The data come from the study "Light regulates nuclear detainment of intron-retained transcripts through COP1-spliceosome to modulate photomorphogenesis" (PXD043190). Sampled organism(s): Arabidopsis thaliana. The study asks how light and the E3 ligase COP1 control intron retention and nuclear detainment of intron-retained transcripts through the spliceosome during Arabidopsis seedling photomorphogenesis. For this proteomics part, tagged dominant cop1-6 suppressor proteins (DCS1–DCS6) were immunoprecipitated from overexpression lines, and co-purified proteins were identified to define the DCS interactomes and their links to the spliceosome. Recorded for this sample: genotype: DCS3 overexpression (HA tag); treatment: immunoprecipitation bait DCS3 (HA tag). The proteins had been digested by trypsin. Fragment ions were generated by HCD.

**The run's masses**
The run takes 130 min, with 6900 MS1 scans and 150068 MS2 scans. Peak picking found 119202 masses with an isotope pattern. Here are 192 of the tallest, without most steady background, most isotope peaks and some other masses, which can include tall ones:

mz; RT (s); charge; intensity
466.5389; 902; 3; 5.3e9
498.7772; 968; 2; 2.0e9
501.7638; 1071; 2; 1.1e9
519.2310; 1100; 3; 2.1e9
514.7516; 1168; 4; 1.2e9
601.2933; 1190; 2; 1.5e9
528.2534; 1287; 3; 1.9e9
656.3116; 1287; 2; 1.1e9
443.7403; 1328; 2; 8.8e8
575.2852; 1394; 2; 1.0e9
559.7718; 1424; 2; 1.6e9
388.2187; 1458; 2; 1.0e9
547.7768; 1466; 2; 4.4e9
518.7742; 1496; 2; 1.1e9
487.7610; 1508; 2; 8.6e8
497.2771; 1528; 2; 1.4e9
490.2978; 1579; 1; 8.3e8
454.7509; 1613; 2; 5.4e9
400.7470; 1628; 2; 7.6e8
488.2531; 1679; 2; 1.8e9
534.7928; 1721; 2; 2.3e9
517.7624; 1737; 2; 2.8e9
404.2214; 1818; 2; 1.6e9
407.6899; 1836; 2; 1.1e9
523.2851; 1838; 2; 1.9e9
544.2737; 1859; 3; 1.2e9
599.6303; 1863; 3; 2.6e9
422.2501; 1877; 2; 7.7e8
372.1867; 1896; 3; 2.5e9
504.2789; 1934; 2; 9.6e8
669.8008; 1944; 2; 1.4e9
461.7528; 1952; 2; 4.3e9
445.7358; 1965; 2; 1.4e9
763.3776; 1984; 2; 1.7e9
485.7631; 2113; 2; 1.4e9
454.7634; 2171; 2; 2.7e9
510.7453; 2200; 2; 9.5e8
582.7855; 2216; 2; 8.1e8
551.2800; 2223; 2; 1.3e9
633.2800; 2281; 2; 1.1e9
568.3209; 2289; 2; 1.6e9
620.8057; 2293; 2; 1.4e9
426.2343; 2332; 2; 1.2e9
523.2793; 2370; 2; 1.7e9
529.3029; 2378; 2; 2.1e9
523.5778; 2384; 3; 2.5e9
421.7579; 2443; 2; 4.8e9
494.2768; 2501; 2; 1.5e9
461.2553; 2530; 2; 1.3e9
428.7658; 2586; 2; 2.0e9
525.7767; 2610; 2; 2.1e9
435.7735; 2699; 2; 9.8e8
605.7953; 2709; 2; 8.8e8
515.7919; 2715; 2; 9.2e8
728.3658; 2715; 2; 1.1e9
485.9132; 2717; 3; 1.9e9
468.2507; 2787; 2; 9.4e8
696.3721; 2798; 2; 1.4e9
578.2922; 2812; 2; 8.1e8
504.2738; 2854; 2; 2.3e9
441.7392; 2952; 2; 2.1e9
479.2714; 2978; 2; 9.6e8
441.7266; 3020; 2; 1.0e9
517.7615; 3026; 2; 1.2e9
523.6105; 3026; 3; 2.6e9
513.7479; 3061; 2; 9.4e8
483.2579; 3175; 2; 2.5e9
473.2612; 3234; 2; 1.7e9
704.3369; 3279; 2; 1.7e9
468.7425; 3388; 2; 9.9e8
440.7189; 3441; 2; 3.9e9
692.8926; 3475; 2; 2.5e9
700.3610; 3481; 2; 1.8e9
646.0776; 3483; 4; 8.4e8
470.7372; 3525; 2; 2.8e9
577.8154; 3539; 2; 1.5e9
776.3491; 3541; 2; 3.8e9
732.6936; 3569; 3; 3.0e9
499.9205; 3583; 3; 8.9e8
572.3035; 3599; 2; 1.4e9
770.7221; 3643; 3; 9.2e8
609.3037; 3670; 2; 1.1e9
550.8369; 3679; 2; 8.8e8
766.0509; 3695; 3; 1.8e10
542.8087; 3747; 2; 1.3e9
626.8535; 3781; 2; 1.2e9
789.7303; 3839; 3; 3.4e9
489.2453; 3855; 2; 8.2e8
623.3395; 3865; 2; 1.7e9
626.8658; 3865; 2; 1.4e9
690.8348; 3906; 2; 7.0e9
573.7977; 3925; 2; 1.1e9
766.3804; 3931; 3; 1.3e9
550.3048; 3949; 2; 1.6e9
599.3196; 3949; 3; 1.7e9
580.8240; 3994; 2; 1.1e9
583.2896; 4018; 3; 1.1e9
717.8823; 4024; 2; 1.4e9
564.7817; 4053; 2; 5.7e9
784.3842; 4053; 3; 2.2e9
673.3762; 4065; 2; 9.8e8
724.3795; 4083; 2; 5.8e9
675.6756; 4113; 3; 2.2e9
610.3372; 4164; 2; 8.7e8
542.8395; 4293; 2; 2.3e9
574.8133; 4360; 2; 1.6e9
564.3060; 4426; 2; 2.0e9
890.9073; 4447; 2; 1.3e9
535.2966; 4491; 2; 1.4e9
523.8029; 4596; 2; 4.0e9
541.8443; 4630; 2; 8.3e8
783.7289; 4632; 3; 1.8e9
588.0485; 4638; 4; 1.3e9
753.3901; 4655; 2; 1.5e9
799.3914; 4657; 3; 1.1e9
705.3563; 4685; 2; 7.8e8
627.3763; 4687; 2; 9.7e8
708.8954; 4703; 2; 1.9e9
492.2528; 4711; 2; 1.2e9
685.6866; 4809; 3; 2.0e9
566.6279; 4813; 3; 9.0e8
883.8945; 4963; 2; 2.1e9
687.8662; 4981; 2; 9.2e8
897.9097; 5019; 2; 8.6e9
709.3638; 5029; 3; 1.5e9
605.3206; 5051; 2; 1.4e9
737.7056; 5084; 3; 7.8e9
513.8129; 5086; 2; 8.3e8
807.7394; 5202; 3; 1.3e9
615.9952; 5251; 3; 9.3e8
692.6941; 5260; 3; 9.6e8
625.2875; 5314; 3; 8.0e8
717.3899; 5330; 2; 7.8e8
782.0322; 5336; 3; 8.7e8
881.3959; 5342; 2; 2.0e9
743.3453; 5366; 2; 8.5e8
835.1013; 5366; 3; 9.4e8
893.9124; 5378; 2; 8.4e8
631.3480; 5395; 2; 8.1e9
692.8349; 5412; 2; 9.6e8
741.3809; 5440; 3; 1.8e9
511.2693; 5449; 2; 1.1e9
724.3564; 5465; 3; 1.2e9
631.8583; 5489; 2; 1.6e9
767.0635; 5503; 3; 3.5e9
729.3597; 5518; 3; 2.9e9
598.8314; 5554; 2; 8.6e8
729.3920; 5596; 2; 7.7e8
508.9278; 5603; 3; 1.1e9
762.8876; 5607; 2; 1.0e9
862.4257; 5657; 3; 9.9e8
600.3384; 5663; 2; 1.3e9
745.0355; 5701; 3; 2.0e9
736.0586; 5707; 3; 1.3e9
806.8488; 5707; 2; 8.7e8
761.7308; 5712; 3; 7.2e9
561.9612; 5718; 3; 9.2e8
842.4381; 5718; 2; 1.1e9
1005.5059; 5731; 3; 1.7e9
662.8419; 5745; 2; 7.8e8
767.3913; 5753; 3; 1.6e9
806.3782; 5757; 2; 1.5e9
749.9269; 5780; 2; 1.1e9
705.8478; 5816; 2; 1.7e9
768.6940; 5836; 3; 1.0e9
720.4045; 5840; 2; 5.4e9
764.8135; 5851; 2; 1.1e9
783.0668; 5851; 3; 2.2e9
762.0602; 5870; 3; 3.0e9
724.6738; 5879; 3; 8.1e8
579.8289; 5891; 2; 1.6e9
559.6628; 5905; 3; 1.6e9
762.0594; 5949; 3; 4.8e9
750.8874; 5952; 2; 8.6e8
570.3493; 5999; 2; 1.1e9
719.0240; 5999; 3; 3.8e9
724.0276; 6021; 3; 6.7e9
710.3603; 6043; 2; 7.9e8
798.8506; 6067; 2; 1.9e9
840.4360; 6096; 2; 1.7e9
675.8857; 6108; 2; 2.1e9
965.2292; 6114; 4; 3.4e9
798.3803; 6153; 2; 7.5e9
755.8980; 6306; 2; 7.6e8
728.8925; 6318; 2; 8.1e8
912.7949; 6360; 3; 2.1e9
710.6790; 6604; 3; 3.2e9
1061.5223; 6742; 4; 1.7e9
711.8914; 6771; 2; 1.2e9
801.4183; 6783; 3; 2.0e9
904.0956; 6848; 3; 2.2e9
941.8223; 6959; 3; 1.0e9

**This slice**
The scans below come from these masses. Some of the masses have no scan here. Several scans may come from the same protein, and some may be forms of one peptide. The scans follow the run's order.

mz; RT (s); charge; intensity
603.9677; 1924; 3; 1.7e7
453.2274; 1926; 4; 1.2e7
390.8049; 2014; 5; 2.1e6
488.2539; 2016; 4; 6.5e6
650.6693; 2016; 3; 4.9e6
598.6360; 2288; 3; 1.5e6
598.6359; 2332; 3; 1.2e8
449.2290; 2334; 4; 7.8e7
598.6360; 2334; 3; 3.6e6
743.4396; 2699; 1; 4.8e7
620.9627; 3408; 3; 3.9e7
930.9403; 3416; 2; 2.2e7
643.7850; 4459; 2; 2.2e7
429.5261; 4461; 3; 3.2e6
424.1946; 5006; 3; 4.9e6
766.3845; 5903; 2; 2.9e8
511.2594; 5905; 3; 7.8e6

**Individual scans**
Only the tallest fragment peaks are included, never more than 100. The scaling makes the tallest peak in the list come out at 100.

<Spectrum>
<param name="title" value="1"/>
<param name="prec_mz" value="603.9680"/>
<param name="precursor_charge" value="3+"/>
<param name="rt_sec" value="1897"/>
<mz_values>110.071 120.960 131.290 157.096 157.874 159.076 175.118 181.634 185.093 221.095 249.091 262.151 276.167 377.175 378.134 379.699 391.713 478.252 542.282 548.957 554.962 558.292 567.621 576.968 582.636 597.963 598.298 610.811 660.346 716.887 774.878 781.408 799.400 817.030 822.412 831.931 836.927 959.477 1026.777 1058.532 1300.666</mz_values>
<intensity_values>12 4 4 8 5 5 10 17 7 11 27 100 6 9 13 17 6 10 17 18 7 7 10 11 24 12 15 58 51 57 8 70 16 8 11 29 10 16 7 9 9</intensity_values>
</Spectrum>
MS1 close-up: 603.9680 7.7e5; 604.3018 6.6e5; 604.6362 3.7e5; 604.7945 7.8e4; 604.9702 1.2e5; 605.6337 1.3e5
Sequence: M[Oxidation]TEIVHQRPPIDDSR
Posterior probability: 0.99
Peak identities:
mz,ion
175.118,y1
262.151,y2
377.175,y3
799.400,y7
478.252,y8++
542.282,y9++
610.811,y10++
660.346,y11++
716.887,y12++
781.408,y13++
831.931,y14++
249.091,b2
378.134,b3
774.878,b13++
185.093,b2-CH4SO
221.095,a2
582.636,prec-CH4SO+++
597.963,prec-H2O+++
598.298,prec-NH3+++
110.071,imm. H

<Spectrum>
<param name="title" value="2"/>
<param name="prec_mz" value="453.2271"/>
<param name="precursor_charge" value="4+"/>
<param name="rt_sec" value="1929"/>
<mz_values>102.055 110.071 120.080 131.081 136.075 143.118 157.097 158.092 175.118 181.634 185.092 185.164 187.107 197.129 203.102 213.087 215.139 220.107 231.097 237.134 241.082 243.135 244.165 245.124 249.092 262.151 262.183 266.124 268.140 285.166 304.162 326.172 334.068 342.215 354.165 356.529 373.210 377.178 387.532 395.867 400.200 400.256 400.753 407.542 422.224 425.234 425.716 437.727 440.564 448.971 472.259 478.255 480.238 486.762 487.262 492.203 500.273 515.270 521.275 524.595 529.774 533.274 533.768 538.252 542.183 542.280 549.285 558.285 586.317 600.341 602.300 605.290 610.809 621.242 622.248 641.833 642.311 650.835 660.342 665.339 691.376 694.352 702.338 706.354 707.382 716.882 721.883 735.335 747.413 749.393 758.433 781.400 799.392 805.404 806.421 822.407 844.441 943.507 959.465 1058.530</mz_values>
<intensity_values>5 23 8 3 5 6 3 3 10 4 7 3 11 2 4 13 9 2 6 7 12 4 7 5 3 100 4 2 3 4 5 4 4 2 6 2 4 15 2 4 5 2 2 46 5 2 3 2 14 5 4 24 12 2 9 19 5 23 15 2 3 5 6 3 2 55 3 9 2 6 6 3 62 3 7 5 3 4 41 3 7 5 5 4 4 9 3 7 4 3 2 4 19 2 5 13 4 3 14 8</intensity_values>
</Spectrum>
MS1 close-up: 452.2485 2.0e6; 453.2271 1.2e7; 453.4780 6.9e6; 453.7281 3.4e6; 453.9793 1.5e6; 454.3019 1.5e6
Same neutral mass as scan 1, in a different charge state. Shared peaks include scan 1's y3, y7, y8++, y9++, y10++, y11++, y12++ and y13++.
Sequence: M[Oxidation]TEIVHQRPPIDDSR
Posterior probability: 0.99
Peak identities:
mz,ion
175.118,y1
262.151,y2
377.178,y3
492.203,y4
605.290,y5
702.338,y6
799.392,y7
400.200,y7++
478.255,y8++
542.280,y9++
610.809,y10++
407.542,y10+++
660.342,y11++
440.564,y11+++
716.882,y12++
781.400,y13++
521.275,y13+++
249.092,b2
158.092,y1-NH3
245.124,y2-NH3
533.274,y9-H2O++
533.768,y9-NH3++
602.300,y10-NH3++
185.092,b2-CH4SO
448.971,prec-NH3++++
203.102,int. TE-CO
213.087,int. TE-H2O
215.139,int. EI-CO
231.097,int. TE
237.134,int. VH
243.135,int. EI
266.124,int. HQ
285.166,int. QR
326.172,int. PID
422.224,int. HQR
538.252,int. PPIDD
102.055,imm. E
110.071,imm. H

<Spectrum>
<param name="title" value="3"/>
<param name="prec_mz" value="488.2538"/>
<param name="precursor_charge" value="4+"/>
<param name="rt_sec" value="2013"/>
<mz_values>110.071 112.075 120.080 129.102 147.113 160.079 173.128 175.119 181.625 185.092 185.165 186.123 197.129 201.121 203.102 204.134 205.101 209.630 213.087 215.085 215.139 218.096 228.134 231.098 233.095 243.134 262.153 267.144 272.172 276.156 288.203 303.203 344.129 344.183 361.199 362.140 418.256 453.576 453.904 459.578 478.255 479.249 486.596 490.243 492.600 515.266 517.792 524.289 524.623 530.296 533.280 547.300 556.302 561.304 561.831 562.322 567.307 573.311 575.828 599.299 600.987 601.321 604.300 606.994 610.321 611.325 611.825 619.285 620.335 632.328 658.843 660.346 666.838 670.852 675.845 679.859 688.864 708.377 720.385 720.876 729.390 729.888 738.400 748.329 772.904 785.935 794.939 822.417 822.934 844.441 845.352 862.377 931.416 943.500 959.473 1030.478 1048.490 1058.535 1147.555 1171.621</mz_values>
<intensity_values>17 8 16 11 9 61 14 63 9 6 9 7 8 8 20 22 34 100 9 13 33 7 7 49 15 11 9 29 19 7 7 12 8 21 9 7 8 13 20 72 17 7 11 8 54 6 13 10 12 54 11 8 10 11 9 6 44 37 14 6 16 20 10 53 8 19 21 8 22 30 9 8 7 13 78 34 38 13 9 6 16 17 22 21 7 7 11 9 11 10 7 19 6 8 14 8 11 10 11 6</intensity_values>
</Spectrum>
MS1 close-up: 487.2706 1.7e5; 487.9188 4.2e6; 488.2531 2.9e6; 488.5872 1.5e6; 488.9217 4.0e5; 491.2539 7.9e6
Sequence: MTEIVHQRPPIDDSRR
Posterior probability: 0.99
Peak identities:
mz,ion
175.119,y1
418.256,y3
209.630,y3++
533.280,y4
267.144,y4++
478.255,y8++
556.302,y9++
620.335,y10++
688.864,y11++
459.578,y11+++
738.400,y12++
492.600,y12+++
794.939,y13++
530.296,y13+++
573.311,y14+++
606.994,y15+++
233.095,b2
362.140,b3
515.266,y4-H2O
547.300,y9-H2O++
611.325,y10-H2O++
611.825,y10-NH3++
679.859,y11-H2O++
729.390,y12-H2O++
729.888,y12-NH3++
785.935,y13-H2O++
215.085,b2-H2O
344.129,b3-H2O
1171.621,b10-H2O
205.101,a2
203.102,int. TE-CO
213.087,int. TE-H2O
215.139,int. EI-CO
231.098,int. TE
243.134,int. EI
344.183,int. TEI
110.071,imm. H

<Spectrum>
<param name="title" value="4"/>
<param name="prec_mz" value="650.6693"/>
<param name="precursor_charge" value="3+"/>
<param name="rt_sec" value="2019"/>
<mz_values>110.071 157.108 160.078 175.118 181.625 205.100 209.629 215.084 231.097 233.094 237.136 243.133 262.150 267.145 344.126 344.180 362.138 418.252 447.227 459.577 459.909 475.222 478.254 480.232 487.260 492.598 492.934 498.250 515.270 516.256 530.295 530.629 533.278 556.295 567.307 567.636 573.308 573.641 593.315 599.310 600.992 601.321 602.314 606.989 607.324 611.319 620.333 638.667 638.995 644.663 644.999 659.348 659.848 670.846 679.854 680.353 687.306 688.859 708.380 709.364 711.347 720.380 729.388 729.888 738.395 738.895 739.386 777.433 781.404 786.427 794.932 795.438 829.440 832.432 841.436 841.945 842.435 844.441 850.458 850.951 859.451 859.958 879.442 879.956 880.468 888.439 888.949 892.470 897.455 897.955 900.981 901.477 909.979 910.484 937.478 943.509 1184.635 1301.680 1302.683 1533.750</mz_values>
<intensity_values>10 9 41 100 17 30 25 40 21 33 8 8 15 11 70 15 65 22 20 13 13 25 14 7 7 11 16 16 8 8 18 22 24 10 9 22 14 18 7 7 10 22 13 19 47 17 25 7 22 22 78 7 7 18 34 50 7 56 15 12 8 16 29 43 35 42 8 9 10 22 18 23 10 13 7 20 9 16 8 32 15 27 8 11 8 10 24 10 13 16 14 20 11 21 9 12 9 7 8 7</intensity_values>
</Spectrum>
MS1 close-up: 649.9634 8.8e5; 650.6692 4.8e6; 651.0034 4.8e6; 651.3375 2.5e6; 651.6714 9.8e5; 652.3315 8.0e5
Same neutral mass as scan 3, at another charge and at about the same time. Shared peaks include scan 3's y9++, y10++, y11++, y12++, y13++, y13+++, y14+++ and y15+++.
Sequence: MTEIVHQRPPIDDSRR
Posterior probability: 0.99
Peak identities:
mz,ion
175.118,y1
418.252,y3
209.629,y3++
533.278,y4
267.145,y4++
478.254,y8++
556.295,y9++
620.333,y10++
688.859,y11++
738.395,y12++
794.932,y13++
530.295,y13+++
859.451,y14++
573.308,y14+++
909.979,y15++
606.989,y15+++
233.094,b2
362.138,b3
475.222,b4
711.347,b6
498.250,b8++
1302.683,b11
709.364,b12++
888.439,b15++
157.108,y1-H2O
515.270,y4-H2O
516.256,y4-NH3
937.478,y8-H2O
611.319,y10-H2O++
679.854,y11-H2O++
680.353,y11-NH3++
729.388,y12-H2O++
729.888,y12-NH3++
786.427,y13-NH3++
850.458,y14-H2O++
850.951,y14-NH3++
900.981,y15-H2O++
901.477,y15-NH3++
215.084,b2-H2O
344.126,b3-H2O
879.442,b15-H2O++
205.100,a2
447.227,a4
644.663,prec-H2O+++
644.999,prec-NH3+++
231.097,int. TE
237.136,int. VH
243.133,int. EI
344.180,int. TEI
110.071,imm. H
530.629,y13+++ M+1
573.641,y14+++ M+1
738.895,y12++ M+1
795.438,y13++ M+1
859.958,y14++ M+1
910.484,y15++ M+1

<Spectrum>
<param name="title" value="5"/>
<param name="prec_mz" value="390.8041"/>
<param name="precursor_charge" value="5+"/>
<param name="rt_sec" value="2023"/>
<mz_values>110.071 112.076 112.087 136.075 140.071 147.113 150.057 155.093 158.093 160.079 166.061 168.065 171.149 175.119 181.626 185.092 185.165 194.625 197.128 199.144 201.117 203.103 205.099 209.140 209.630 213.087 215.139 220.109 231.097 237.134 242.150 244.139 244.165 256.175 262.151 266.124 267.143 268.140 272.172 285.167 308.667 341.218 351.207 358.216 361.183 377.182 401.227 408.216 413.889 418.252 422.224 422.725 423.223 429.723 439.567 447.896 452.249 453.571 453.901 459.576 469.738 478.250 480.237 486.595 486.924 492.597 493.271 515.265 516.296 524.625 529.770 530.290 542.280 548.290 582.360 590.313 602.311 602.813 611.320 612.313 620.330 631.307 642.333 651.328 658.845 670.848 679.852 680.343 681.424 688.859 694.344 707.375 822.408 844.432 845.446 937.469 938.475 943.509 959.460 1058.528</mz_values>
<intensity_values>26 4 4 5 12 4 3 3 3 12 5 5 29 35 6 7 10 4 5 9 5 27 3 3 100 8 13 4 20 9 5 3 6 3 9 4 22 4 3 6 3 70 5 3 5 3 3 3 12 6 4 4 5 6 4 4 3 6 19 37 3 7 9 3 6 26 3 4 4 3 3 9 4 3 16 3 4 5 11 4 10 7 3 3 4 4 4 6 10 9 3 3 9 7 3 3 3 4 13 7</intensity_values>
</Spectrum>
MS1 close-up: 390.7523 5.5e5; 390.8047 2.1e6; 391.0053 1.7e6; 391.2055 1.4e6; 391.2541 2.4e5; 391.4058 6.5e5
The same neutral mass as scan 4, in a different charge state and at about the same time. Shared peaks include scan 4's y1, y3, y3++, y4++, y8++, y10++, y11++ and y13+++.
Sequence: MTEIVHQRPPIDDSRR
Posterior probability: 0.99
Peak identities:
mz,ion
175.119,y1
418.252,y3
209.630,y3++
267.143,y4++
429.723,y7++
478.250,y8++
620.330,y10++
413.889,y10+++
688.859,y11++
459.576,y11+++
492.597,y12+++
530.290,y13+++
158.093,y1-NH3
401.227,y3-NH3
201.117,y3-NH3++
515.265,y4-H2O
938.475,y8-NH3
469.738,y8-NH3++
611.320,y10-H2O++
679.852,y11-H2O++
680.343,y11-NH3++
205.099,a2
422.224,int. HQR
423.223,int. PPID
110.071,imm. H
112.087,imm. R-NH3

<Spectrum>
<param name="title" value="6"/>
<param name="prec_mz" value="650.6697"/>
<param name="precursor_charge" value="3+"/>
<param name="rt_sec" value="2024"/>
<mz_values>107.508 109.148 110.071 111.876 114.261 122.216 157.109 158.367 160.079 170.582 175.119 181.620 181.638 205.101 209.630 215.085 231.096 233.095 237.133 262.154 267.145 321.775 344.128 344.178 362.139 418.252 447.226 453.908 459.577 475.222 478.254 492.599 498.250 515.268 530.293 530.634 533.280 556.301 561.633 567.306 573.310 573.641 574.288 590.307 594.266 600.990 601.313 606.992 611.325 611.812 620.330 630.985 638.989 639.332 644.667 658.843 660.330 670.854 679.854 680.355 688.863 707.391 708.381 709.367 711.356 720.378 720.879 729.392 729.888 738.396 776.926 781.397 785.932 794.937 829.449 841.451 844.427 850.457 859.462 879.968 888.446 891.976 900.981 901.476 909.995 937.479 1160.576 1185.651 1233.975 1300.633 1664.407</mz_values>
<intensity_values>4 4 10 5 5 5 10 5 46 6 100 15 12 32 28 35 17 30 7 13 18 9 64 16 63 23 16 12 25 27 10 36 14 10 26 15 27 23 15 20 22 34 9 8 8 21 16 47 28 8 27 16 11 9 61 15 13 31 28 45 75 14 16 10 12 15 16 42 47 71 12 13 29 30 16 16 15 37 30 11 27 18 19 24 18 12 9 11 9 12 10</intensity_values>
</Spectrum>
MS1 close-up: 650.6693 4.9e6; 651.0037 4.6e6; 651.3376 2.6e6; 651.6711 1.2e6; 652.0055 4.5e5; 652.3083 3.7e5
The same neutral mass as scan 3, at another charge and at about the same time. The peaks in common include scan 3's y9++, y10++, y11++, y12++, y13++, y13+++, y14+++ and y15+++.
Sequence: MTEIVHQRPPIDDSRR
Posterior probability: 0.99
Peak identities:
mz,ion
175.119,y1
418.252,y3
209.630,y3++
533.280,y4
267.145,y4++
478.254,y8++
556.301,y9++
620.330,y10++
688.863,y11++
738.396,y12++
794.937,y13++
530.293,y13+++
859.462,y14++
573.310,y14+++
606.992,y15+++
233.095,b2
362.139,b3
475.222,b4
574.288,b5
711.356,b6
709.367,b12++
888.446,b15++
157.109,y1-H2O
515.268,y4-H2O
937.479,y8-H2O
611.325,y10-H2O++
611.812,y10-NH3++
679.854,y11-H2O++
680.355,y11-NH3++
729.392,y12-H2O++
729.888,y12-NH3++
785.932,y13-H2O++
850.457,y14-H2O++
900.981,y15-H2O++
901.476,y15-NH3++
215.085,b2-H2O
344.128,b3-H2O
205.101,a2
447.226,a4
644.667,prec-H2O+++
231.096,int. TE
237.133,int. VH
110.071,imm. H
573.641,y14+++ M+1

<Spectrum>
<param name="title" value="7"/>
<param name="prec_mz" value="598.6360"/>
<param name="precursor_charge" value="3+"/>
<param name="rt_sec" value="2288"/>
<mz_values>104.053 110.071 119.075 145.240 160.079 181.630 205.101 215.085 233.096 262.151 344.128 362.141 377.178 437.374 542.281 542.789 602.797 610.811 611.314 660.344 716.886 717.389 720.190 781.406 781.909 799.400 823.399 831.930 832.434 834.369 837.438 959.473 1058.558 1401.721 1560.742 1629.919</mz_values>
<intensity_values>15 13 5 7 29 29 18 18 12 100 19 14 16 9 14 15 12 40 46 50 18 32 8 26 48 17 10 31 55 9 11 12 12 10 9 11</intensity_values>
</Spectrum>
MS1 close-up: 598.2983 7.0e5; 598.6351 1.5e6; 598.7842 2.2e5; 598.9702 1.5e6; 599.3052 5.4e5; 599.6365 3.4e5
Compared with scan 2, the neutral mass is about 15.99 Da lighter. Shared peaks include that scan's y2, y3, y7, y9++, y10++, y11++, y12++ and y13++. Moved by the same mass: that scan's b2 to 233.096.
Sequence: MTEIVHQRPPIDDSR
Posterior probability: 0.99
Peak identities:
mz,ion
262.151,y2
377.178,y3
799.400,y7
542.281,y9++
610.811,y10++
660.344,y11++
716.886,y12++
781.406,y13++
831.930,y14++
233.096,b2
362.141,b3
215.085,b2-H2O
344.128,b3-H2O
205.101,a2
104.053,imm. M
110.071,imm. H
611.314,y10++ M+1
781.909,y13++ M+1
832.434,y14++ M+1

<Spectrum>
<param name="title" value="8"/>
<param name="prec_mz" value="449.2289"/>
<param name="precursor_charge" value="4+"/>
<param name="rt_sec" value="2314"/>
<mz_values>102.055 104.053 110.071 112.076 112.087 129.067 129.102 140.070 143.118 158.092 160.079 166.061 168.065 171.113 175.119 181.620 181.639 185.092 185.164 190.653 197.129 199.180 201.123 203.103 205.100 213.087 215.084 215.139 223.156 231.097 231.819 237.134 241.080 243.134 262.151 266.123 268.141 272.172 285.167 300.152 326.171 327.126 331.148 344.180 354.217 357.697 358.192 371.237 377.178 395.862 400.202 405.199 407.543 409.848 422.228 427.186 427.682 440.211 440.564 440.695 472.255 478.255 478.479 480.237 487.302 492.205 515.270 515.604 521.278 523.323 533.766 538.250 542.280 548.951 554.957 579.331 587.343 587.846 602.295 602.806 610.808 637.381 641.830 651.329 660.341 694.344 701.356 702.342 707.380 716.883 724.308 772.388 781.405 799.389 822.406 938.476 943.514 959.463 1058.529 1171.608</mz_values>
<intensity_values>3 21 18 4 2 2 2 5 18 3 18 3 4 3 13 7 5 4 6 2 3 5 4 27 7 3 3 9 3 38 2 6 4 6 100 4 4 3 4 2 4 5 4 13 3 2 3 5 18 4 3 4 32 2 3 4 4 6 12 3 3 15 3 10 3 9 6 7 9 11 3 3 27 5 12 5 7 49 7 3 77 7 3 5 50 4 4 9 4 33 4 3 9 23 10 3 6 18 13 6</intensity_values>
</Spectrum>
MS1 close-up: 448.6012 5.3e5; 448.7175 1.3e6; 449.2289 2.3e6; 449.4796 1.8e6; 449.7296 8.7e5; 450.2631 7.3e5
Same neutral mass as scan 7, in a different charge state and at about the same time. Recurring here: scan 7's y2, y3, y7, y9++, y10++, y11++, y12++ and y13++.
Sequence: MTEIVHQRPPIDDSR
Posterior probability: 0.99
Peak identities:
mz,ion
175.119,y1
262.151,y2
377.178,y3
492.205,y4
702.342,y6
799.389,y7
400.202,y7++
478.255,y8++
542.280,y9++
610.808,y10++
407.543,y10+++
660.341,y11++
440.564,y11+++
716.883,y12++
781.405,y13++
521.278,y13+++
554.957,y14+++
158.092,y1-NH3
938.476,y8-NH3
533.766,y9-NH3++
602.295,y10-NH3++
651.329,y11-H2O++
215.084,b2-H2O
1171.608,b10-H2O
205.100,a2
203.103,int. TE-CO
213.087,int. TE-H2O
215.139,int. EI-CO
231.097,int. TE
237.134,int. VH
243.134,int. EI
266.123,int. HQ
285.167,int. QR
326.171,int. PID
344.180,int. TEI
422.228,int. HQR
538.250,int. PPIDD
102.055,imm. E
104.053,imm. M
110.071,imm. H
112.087,imm. R-NH3

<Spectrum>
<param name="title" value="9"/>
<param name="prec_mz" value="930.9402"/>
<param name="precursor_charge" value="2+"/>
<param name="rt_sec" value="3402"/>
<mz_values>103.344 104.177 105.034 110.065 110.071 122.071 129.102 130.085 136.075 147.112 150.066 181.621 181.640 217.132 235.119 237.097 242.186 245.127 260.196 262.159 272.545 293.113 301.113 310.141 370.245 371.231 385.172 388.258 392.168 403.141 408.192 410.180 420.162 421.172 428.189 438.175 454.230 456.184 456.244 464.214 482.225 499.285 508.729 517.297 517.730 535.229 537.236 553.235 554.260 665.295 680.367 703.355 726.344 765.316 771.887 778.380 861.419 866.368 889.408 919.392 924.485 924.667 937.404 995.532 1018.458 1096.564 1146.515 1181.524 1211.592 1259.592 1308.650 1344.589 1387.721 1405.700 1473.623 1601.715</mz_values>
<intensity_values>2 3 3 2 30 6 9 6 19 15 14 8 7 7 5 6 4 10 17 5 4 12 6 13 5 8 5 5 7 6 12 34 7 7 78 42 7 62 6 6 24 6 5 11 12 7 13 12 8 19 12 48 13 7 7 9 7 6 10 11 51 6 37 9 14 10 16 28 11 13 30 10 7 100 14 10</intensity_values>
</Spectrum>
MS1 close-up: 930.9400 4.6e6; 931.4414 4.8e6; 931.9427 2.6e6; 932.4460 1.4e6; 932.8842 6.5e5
Sequence: GSSSHPPDTAPFYEQIK
Posterior probability: 0.99
Peak identities:
mz,ion
147.112,y1
260.196,y2
388.258,y3
517.297,y4
680.367,y5
924.485,y7
995.532,y8
1096.564,y9
1211.592,y10
1308.650,y11
1405.700,y12
703.355,y12++
771.887,y13++
456.184,b5
553.235,b6
765.316,b8
866.368,b9
937.404,b10
517.730,b11++
1181.524,b12
1344.589,b13
1473.623,b14
1601.715,b15
129.102,y1-H2O
130.085,y1-NH3
242.186,y2-H2O
370.245,y3-H2O
371.231,y3-NH3
499.285,y4-H2O
301.113,b4-H2O
438.175,b5-H2O
535.229,b6-H2O
919.392,b10-H2O
508.729,b11-H2O++
428.189,a5
217.132,int. PF-CO
235.119,int. HP
245.127,int. PF
293.113,int. YE
310.141,int. PPD
385.172,int. PDTA
408.192,int. PFY
421.172,int. YEQ
482.225,int. PPDTA
537.236,int. PFYE
665.295,int. PFYEQ
778.380,int. PFYEQI
110.071,imm. H
136.075,imm. Y

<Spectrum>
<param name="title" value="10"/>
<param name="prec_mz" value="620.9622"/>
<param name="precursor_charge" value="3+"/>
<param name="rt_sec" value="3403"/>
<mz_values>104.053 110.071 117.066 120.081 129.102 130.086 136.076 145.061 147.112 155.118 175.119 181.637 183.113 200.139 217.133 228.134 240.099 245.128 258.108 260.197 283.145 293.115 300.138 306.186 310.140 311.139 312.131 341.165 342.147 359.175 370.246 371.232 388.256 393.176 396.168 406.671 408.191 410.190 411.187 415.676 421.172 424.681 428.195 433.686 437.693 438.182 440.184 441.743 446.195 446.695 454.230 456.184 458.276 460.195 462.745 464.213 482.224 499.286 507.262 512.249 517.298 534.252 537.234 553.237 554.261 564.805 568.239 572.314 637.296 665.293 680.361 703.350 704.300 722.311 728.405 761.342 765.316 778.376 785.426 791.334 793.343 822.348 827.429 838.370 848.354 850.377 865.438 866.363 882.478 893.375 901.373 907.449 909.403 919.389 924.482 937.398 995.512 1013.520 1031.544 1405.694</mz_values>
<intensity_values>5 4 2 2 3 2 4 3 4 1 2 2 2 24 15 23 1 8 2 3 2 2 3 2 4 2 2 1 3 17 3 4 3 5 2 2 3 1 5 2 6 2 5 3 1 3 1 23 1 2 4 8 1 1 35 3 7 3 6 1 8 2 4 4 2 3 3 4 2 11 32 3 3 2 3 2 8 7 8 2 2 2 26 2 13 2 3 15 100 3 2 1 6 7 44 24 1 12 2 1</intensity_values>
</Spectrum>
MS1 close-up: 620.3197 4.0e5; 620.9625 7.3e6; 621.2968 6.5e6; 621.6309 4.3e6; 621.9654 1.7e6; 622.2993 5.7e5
Same neutral mass as scan 9, in a different charge state and at about the same time. The peaks in common include scan 9's y2, y3, y4, y5, y7, y8, y12 and y12++.
Sequence: GSSSHPPDTAPFYEQIK
Posterior probability: 0.99
Peak identities:
mz,ion
147.112,y1
260.197,y2
388.256,y3
517.298,y4
680.361,y5
827.429,y6
924.482,y7
462.745,y7++
995.512,y8
1405.694,y12
703.350,y12++
145.061,b2
456.184,b5
553.237,b6
765.316,b8
866.363,b9
433.686,b9++
937.398,b10
129.102,y1-H2O
130.086,y1-NH3
370.246,y3-H2O
371.232,y3-NH3
499.286,y4-H2O
907.449,y7-NH3
454.230,y7-NH3++
848.354,b9-H2O
424.681,b9-H2O++
919.389,b10-H2O
460.195,b10-H2O++
117.066,a2
838.370,a9
909.403,a10
217.133,int. PF-CO
240.099,int. EQ-H2O
245.128,int. PF
258.108,int. EQ
283.145,int. FY-CO
293.115,int. YE
310.140,int. PPD
311.139,int. FY
312.131,int. SSH
408.191,int. PFY
411.187,int. PPDT
421.172,int. YEQ
440.184,int. FYE
482.224,int. PPDTA
534.252,int. YEQI
537.234,int. PFYE
568.239,int. FYEQ
665.293,int. PFYEQ
778.376,int. PFYEQI
110.071,imm. H
120.081,imm. F
136.076,imm. Y
Likely interfering peptide: NLMPGGVNSPVR [z=2] - y1 175.119, b2 228.134, b3 359.175, y5 572.314, y7 728.405, y8 785.426, y9 882.478, y10 1013.520

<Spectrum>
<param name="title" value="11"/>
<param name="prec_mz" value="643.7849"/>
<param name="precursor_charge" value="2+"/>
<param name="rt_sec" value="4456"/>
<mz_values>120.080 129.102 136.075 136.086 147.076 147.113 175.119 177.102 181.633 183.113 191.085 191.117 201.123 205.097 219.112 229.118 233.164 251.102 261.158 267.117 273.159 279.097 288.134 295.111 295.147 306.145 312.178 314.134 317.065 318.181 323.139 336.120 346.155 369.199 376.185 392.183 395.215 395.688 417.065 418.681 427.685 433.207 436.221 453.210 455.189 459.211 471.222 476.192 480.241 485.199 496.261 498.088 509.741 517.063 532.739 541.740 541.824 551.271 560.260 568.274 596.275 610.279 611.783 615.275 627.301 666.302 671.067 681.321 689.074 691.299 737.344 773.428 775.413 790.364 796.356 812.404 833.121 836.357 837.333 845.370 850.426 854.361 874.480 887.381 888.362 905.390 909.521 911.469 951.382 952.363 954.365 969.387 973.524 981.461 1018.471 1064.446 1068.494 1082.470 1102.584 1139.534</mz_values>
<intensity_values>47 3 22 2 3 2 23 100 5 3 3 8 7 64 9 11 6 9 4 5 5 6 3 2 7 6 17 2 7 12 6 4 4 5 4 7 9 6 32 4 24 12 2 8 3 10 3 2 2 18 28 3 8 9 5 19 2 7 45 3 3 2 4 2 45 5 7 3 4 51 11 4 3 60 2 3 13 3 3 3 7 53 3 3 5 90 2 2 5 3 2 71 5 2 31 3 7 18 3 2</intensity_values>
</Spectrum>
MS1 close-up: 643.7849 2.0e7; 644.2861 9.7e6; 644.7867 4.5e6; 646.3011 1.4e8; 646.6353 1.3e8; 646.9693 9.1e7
Sequence: GFLDYMTM[Oxidation]HR
Posterior probability: 0.99
Peak identities:
mz,ion
175.119,y1
312.178,y2
459.211,y3
560.260,y4
691.299,y5
346.155,y5++
854.361,y6
427.685,y6++
969.387,y7
485.199,y7++
1082.470,y8
541.740,y8++
615.275,y9++
205.097,b2
318.181,b3
433.207,b4
596.275,b5
295.147,y2-NH3
395.215,y3-CH4SO
496.261,y4-CH4SO
627.301,y5-CH4SO
790.364,y6-CH4SO
836.357,y6-H2O
837.333,y6-NH3
395.688,y6-CH4SO++
418.681,y6-H2O++
905.390,y7-CH4SO
951.382,y7-H2O
952.363,y7-NH3
476.192,y7-H2O++
1018.471,y8-CH4SO
509.741,y8-CH4SO++
532.739,y8-H2O++
177.102,a2
568.274,a5
611.783,prec-CH4SO++
201.123,int. LD-CO
229.118,int. LD
233.164,int. FL-CO
251.102,int. DY-CO
261.158,int. FL
267.117,int. YM-CO
279.097,int. DY
295.111,int. YM
376.185,int. FLD
392.183,int. LDY
120.080,imm. F
136.075,imm. Y

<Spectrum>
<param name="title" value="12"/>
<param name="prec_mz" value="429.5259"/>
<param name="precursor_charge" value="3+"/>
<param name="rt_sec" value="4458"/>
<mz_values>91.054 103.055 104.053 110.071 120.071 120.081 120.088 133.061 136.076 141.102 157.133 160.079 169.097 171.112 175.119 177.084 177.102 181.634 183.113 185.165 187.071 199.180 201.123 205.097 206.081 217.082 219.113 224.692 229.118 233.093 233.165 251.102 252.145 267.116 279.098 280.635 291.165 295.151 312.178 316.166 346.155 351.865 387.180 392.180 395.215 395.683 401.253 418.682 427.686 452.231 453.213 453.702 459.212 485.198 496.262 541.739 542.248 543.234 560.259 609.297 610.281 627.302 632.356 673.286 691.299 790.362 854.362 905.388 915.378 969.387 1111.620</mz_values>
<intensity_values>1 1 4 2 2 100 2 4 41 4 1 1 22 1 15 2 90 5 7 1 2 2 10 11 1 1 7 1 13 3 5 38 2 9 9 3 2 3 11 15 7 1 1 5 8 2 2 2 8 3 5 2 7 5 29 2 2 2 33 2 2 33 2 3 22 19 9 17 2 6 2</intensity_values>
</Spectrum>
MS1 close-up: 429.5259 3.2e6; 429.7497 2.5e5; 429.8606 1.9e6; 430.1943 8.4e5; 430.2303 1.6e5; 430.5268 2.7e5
The same neutral mass as scan 11, at another charge and at about the same time. The peaks in common include that scan's y4, y5, y5++, y6, y6++, y7, y7++ and y8++.
Sequence: GFLDYMTM[Oxidation]HR
Posterior probability: 0.99
Peak identities:
mz,ion
175.119,y1
312.178,y2
459.212,y3
560.259,y4
280.635,y4++
691.299,y5
346.155,y5++
854.362,y6
427.686,y6++
969.387,y7
485.198,y7++
541.739,y8++
205.097,b2
295.151,y2-NH3
395.215,y3-CH4SO
496.262,y4-CH4SO
542.248,y4-H2O
543.234,y4-NH3
627.302,y5-CH4SO
673.286,y5-H2O
790.362,y6-CH4SO
395.683,y6-CH4SO++
418.682,y6-H2O++
905.388,y7-CH4SO
177.102,a2
201.123,int. LD-CO
229.118,int. LD
233.093,int. MT
251.102,int. DY-CO
279.098,int. DY
392.180,int. LDY
104.053,imm. M
110.071,imm. H
120.081,imm. F
136.076,imm. Y

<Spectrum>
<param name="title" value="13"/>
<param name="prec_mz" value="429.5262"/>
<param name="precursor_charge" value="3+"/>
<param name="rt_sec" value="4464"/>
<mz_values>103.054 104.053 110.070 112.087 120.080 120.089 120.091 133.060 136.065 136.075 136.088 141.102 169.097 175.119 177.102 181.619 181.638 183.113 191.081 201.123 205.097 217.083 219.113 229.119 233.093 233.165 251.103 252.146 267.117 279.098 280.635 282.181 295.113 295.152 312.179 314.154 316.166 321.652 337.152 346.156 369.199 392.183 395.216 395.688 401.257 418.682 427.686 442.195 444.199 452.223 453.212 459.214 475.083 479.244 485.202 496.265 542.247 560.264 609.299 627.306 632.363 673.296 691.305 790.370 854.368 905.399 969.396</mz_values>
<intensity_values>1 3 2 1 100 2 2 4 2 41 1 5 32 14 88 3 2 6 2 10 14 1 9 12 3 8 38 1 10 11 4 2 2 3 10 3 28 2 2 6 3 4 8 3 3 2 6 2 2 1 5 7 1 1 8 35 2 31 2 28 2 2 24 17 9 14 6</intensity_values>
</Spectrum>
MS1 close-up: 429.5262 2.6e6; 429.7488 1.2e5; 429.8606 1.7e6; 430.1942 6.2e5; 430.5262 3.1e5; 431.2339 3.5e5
Same precursor as scan 12 and at about the same time. Recurring here: that scan's y4, y4++, y5, y5++, y6, y6++, y7 and y7++.
Sequence: GFLDYMTM[Oxidation]HR
Posterior probability: 0.99
Peak identities:
mz,ion
175.119,y1
312.179,y2
459.214,y3
560.264,y4
280.635,y4++
691.305,y5
346.156,y5++
854.368,y6
427.686,y6++
969.396,y7
485.202,y7++
205.097,b2
295.152,y2-NH3
395.216,y3-CH4SO
496.265,y4-CH4SO
542.247,y4-H2O
627.306,y5-CH4SO
673.296,y5-H2O
314.154,y5-CH4SO++
337.152,y5-H2O++
790.370,y6-CH4SO
395.688,y6-CH4SO++
418.682,y6-H2O++
905.399,y7-CH4SO
177.102,a2
201.123,int. LD-CO
229.119,int. LD
251.103,int. DY-CO
267.117,int. YM-CO
279.098,int. DY
295.113,int. YM
392.183,int. LDY
104.053,imm. M
110.070,imm. H
112.087,imm. R-NH3
120.080,imm. F
136.075,imm. Y

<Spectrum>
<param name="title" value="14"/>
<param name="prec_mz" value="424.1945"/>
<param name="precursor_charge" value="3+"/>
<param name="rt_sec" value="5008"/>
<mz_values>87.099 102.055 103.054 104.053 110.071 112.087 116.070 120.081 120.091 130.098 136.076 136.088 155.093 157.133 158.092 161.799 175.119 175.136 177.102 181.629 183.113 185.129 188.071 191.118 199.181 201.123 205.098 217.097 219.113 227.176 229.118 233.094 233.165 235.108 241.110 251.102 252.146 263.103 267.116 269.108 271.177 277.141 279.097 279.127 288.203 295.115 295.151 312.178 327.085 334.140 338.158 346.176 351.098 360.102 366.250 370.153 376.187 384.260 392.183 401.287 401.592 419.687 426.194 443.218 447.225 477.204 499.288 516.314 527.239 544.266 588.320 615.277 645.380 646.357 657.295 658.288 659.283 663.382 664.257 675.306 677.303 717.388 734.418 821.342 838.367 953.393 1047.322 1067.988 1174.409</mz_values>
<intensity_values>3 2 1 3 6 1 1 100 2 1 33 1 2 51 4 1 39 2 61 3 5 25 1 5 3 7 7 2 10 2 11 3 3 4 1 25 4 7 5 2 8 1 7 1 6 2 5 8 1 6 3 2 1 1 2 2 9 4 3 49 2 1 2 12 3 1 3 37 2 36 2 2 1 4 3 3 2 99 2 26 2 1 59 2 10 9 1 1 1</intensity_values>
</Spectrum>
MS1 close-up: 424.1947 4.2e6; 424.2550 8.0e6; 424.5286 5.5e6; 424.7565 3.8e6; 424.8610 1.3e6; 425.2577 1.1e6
Against scan 11, the neutral mass is about 15.99 Da lighter. Shared peaks include scan 11's b2, y1 and y2. Shifted by that mass, divided by the ion's charge: that scan's y3 to 443.218, y4 to 544.266, y5 to 675.306, y5++ to 338.158, y6 to 838.367.
Sequence: GFLDYMTMHR
Posterior probability: 0.99
Peak identities:
mz,ion
175.119,y1
312.178,y2
443.218,y3
544.266,y4
675.306,y5
338.158,y5++
838.367,y6
419.687,y6++
953.393,y7
477.204,y7++
205.098,b2
158.092,y1-NH3
295.151,y2-NH3
426.194,y3-NH3
527.239,y4-NH3
657.295,y5-H2O
658.288,y5-NH3
821.342,y6-NH3
177.102,a2
201.123,int. LD-CO
229.118,int. LD
233.094,int. MT
241.110,int. MH-CO
251.102,int. DY-CO
269.108,int. MH
279.097,int. DY
370.153,int. TMH
376.187,int. FLD
392.183,int. LDY
104.053,imm. M
110.071,imm. H
112.087,imm. R-NH3
120.081,imm. F
136.076,imm. Y

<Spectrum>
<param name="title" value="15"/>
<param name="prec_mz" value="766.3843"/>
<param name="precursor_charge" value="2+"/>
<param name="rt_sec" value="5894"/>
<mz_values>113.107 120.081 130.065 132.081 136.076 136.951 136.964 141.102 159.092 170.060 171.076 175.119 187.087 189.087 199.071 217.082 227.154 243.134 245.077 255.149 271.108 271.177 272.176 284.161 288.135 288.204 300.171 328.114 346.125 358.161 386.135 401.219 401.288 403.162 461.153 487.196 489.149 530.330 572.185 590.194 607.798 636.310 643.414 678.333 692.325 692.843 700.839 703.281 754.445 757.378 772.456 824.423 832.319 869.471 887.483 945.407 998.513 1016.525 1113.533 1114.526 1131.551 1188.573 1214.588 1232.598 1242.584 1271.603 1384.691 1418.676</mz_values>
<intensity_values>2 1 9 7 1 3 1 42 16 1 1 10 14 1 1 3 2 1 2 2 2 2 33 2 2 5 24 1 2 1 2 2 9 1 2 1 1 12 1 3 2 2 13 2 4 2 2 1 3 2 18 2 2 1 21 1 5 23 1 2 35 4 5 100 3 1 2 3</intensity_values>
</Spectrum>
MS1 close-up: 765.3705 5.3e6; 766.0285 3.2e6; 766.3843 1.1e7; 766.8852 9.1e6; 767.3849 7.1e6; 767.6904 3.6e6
Sequence: LWTDEDEIELLR
Posterior probability: 0.99
Peak identities:
mz,ion
175.119,y1
288.204,y2
401.288,y3
530.330,y4
643.414,y5
772.456,y6
887.483,y7
1016.525,y8
1131.551,y9
1232.598,y10
1418.676,y11
300.171,b2
401.219,b3
271.177,y2-NH3
754.445,y6-H2O
869.471,y7-H2O
998.513,y8-H2O
1113.533,y9-H2O
1114.526,y9-NH3
1214.588,y10-H2O
607.798,y10-H2O++
700.839,y11-H2O++
272.176,a2
757.378,prec-H2O++
189.087,int. TD-CO
199.071,int. TD-H2O
217.082,int. TD
243.134,int. EI
245.077,int. DE
288.135,int. WT
328.114,int. TDE-H2O
346.125,int. TDE
358.161,int. DEI
403.162,int. WTD
461.153,int. TDED
489.149,int. DEDE
159.092,imm. W

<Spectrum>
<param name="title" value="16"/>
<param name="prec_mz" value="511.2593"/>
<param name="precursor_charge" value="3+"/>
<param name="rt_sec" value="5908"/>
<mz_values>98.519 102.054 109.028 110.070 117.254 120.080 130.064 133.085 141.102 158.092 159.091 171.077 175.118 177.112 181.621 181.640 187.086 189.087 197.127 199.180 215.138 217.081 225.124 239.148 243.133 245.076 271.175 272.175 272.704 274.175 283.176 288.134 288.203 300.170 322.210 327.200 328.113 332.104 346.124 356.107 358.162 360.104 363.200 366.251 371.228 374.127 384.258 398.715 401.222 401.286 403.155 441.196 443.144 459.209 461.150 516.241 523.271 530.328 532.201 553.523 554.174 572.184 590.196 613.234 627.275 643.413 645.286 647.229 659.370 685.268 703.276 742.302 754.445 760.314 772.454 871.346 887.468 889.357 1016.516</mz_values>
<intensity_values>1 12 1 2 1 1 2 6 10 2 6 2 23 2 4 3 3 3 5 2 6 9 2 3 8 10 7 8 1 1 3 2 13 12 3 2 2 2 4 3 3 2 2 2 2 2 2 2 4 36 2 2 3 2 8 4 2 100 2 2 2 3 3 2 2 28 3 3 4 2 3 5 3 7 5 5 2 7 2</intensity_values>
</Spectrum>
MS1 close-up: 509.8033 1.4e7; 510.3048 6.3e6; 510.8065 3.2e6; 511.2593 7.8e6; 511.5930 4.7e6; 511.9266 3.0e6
The same neutral mass as scan 15, in a different charge state and at about the same time. Recurring here: scan 15's b3, y1, y2, y3, y4, y5, y6 and y8.
Sequence: LWTDEDEIELLR
Posterior probability: 0.99
Peak identities:
mz,ion
175.118,y1
288.203,y2
401.286,y3
530.328,y4
643.413,y5
322.210,y5++
772.454,y6
1016.516,y8
300.170,b2
401.222,b3
516.241,b4
645.286,b5
760.314,b6
889.357,b7
158.092,y1-NH3
271.175,y2-NH3
384.258,y3-NH3
754.445,y6-H2O
627.275,b5-H2O
742.302,b6-H2O
871.346,b7-H2O
272.175,a2
189.087,int. TD-CO
215.138,int. EI-CO
217.081,int. TD
225.124,int. EI-H2O
243.133,int. EI
245.076,int. DE
288.134,int. WT
328.113,int. TDE-H2O
346.124,int. TDE
358.162,int. DEI
360.104,int. DED
461.150,int. TDED
532.201,int. WTDE
102.054,imm. E
159.091,imm. W

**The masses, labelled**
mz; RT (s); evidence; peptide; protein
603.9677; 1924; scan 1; M[Oxidation]TEIVHQRPPIDDSR; At3g04930 (or a close relative)
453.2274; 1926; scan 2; M[Oxidation]TEIVHQRPPIDDSR; At3g04930 (or a close relative)
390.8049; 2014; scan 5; MTEIVHQRPPIDDSRR; At3g04930 (or a close relative)
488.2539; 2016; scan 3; MTEIVHQRPPIDDSRR; At3g04930 (or a close relative)
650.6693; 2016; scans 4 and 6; MTEIVHQRPPIDDSRR; At3g04930 (or a close relative)
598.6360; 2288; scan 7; MTEIVHQRPPIDDSR; At3g04930 (or a close relative)
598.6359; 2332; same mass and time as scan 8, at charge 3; MTEIVHQRPPIDDSR; At3g04930 (or a close relative)
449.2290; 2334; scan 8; MTEIVHQRPPIDDSR; At3g04930 (or a close relative)
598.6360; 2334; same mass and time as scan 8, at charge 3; MTEIVHQRPPIDDSR; At3g04930 (or a close relative)
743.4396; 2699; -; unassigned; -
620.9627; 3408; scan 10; GSSSHPPDTAPFYEQIK; At3g04930
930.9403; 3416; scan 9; GSSSHPPDTAPFYEQIK; At3g04930
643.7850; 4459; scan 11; GFLDYMTM[Oxidation]HR; At3g04930
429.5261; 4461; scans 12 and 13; GFLDYMTM[Oxidation]HR; At3g04930
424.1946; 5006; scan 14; GFLDYMTMHR; At3g04930
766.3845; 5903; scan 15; LWTDEDEIELLR; At3g04930 (or a close relative)
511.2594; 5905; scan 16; LWTDEDEIELLR; At3g04930 (or a close relative)

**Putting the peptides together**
- Scans 1, 2, 3, 4, 5, 6, 7, 8, 9, 10, 11, 12, 13, 14, 15 and 16: 5 peptides of Probable transcription factor At3g04930 (At3g04930, Q9CAV7). These scans cover residues 121-136 and 141-179 of its 456 residues. 3 of the peptides could also come from a close relative.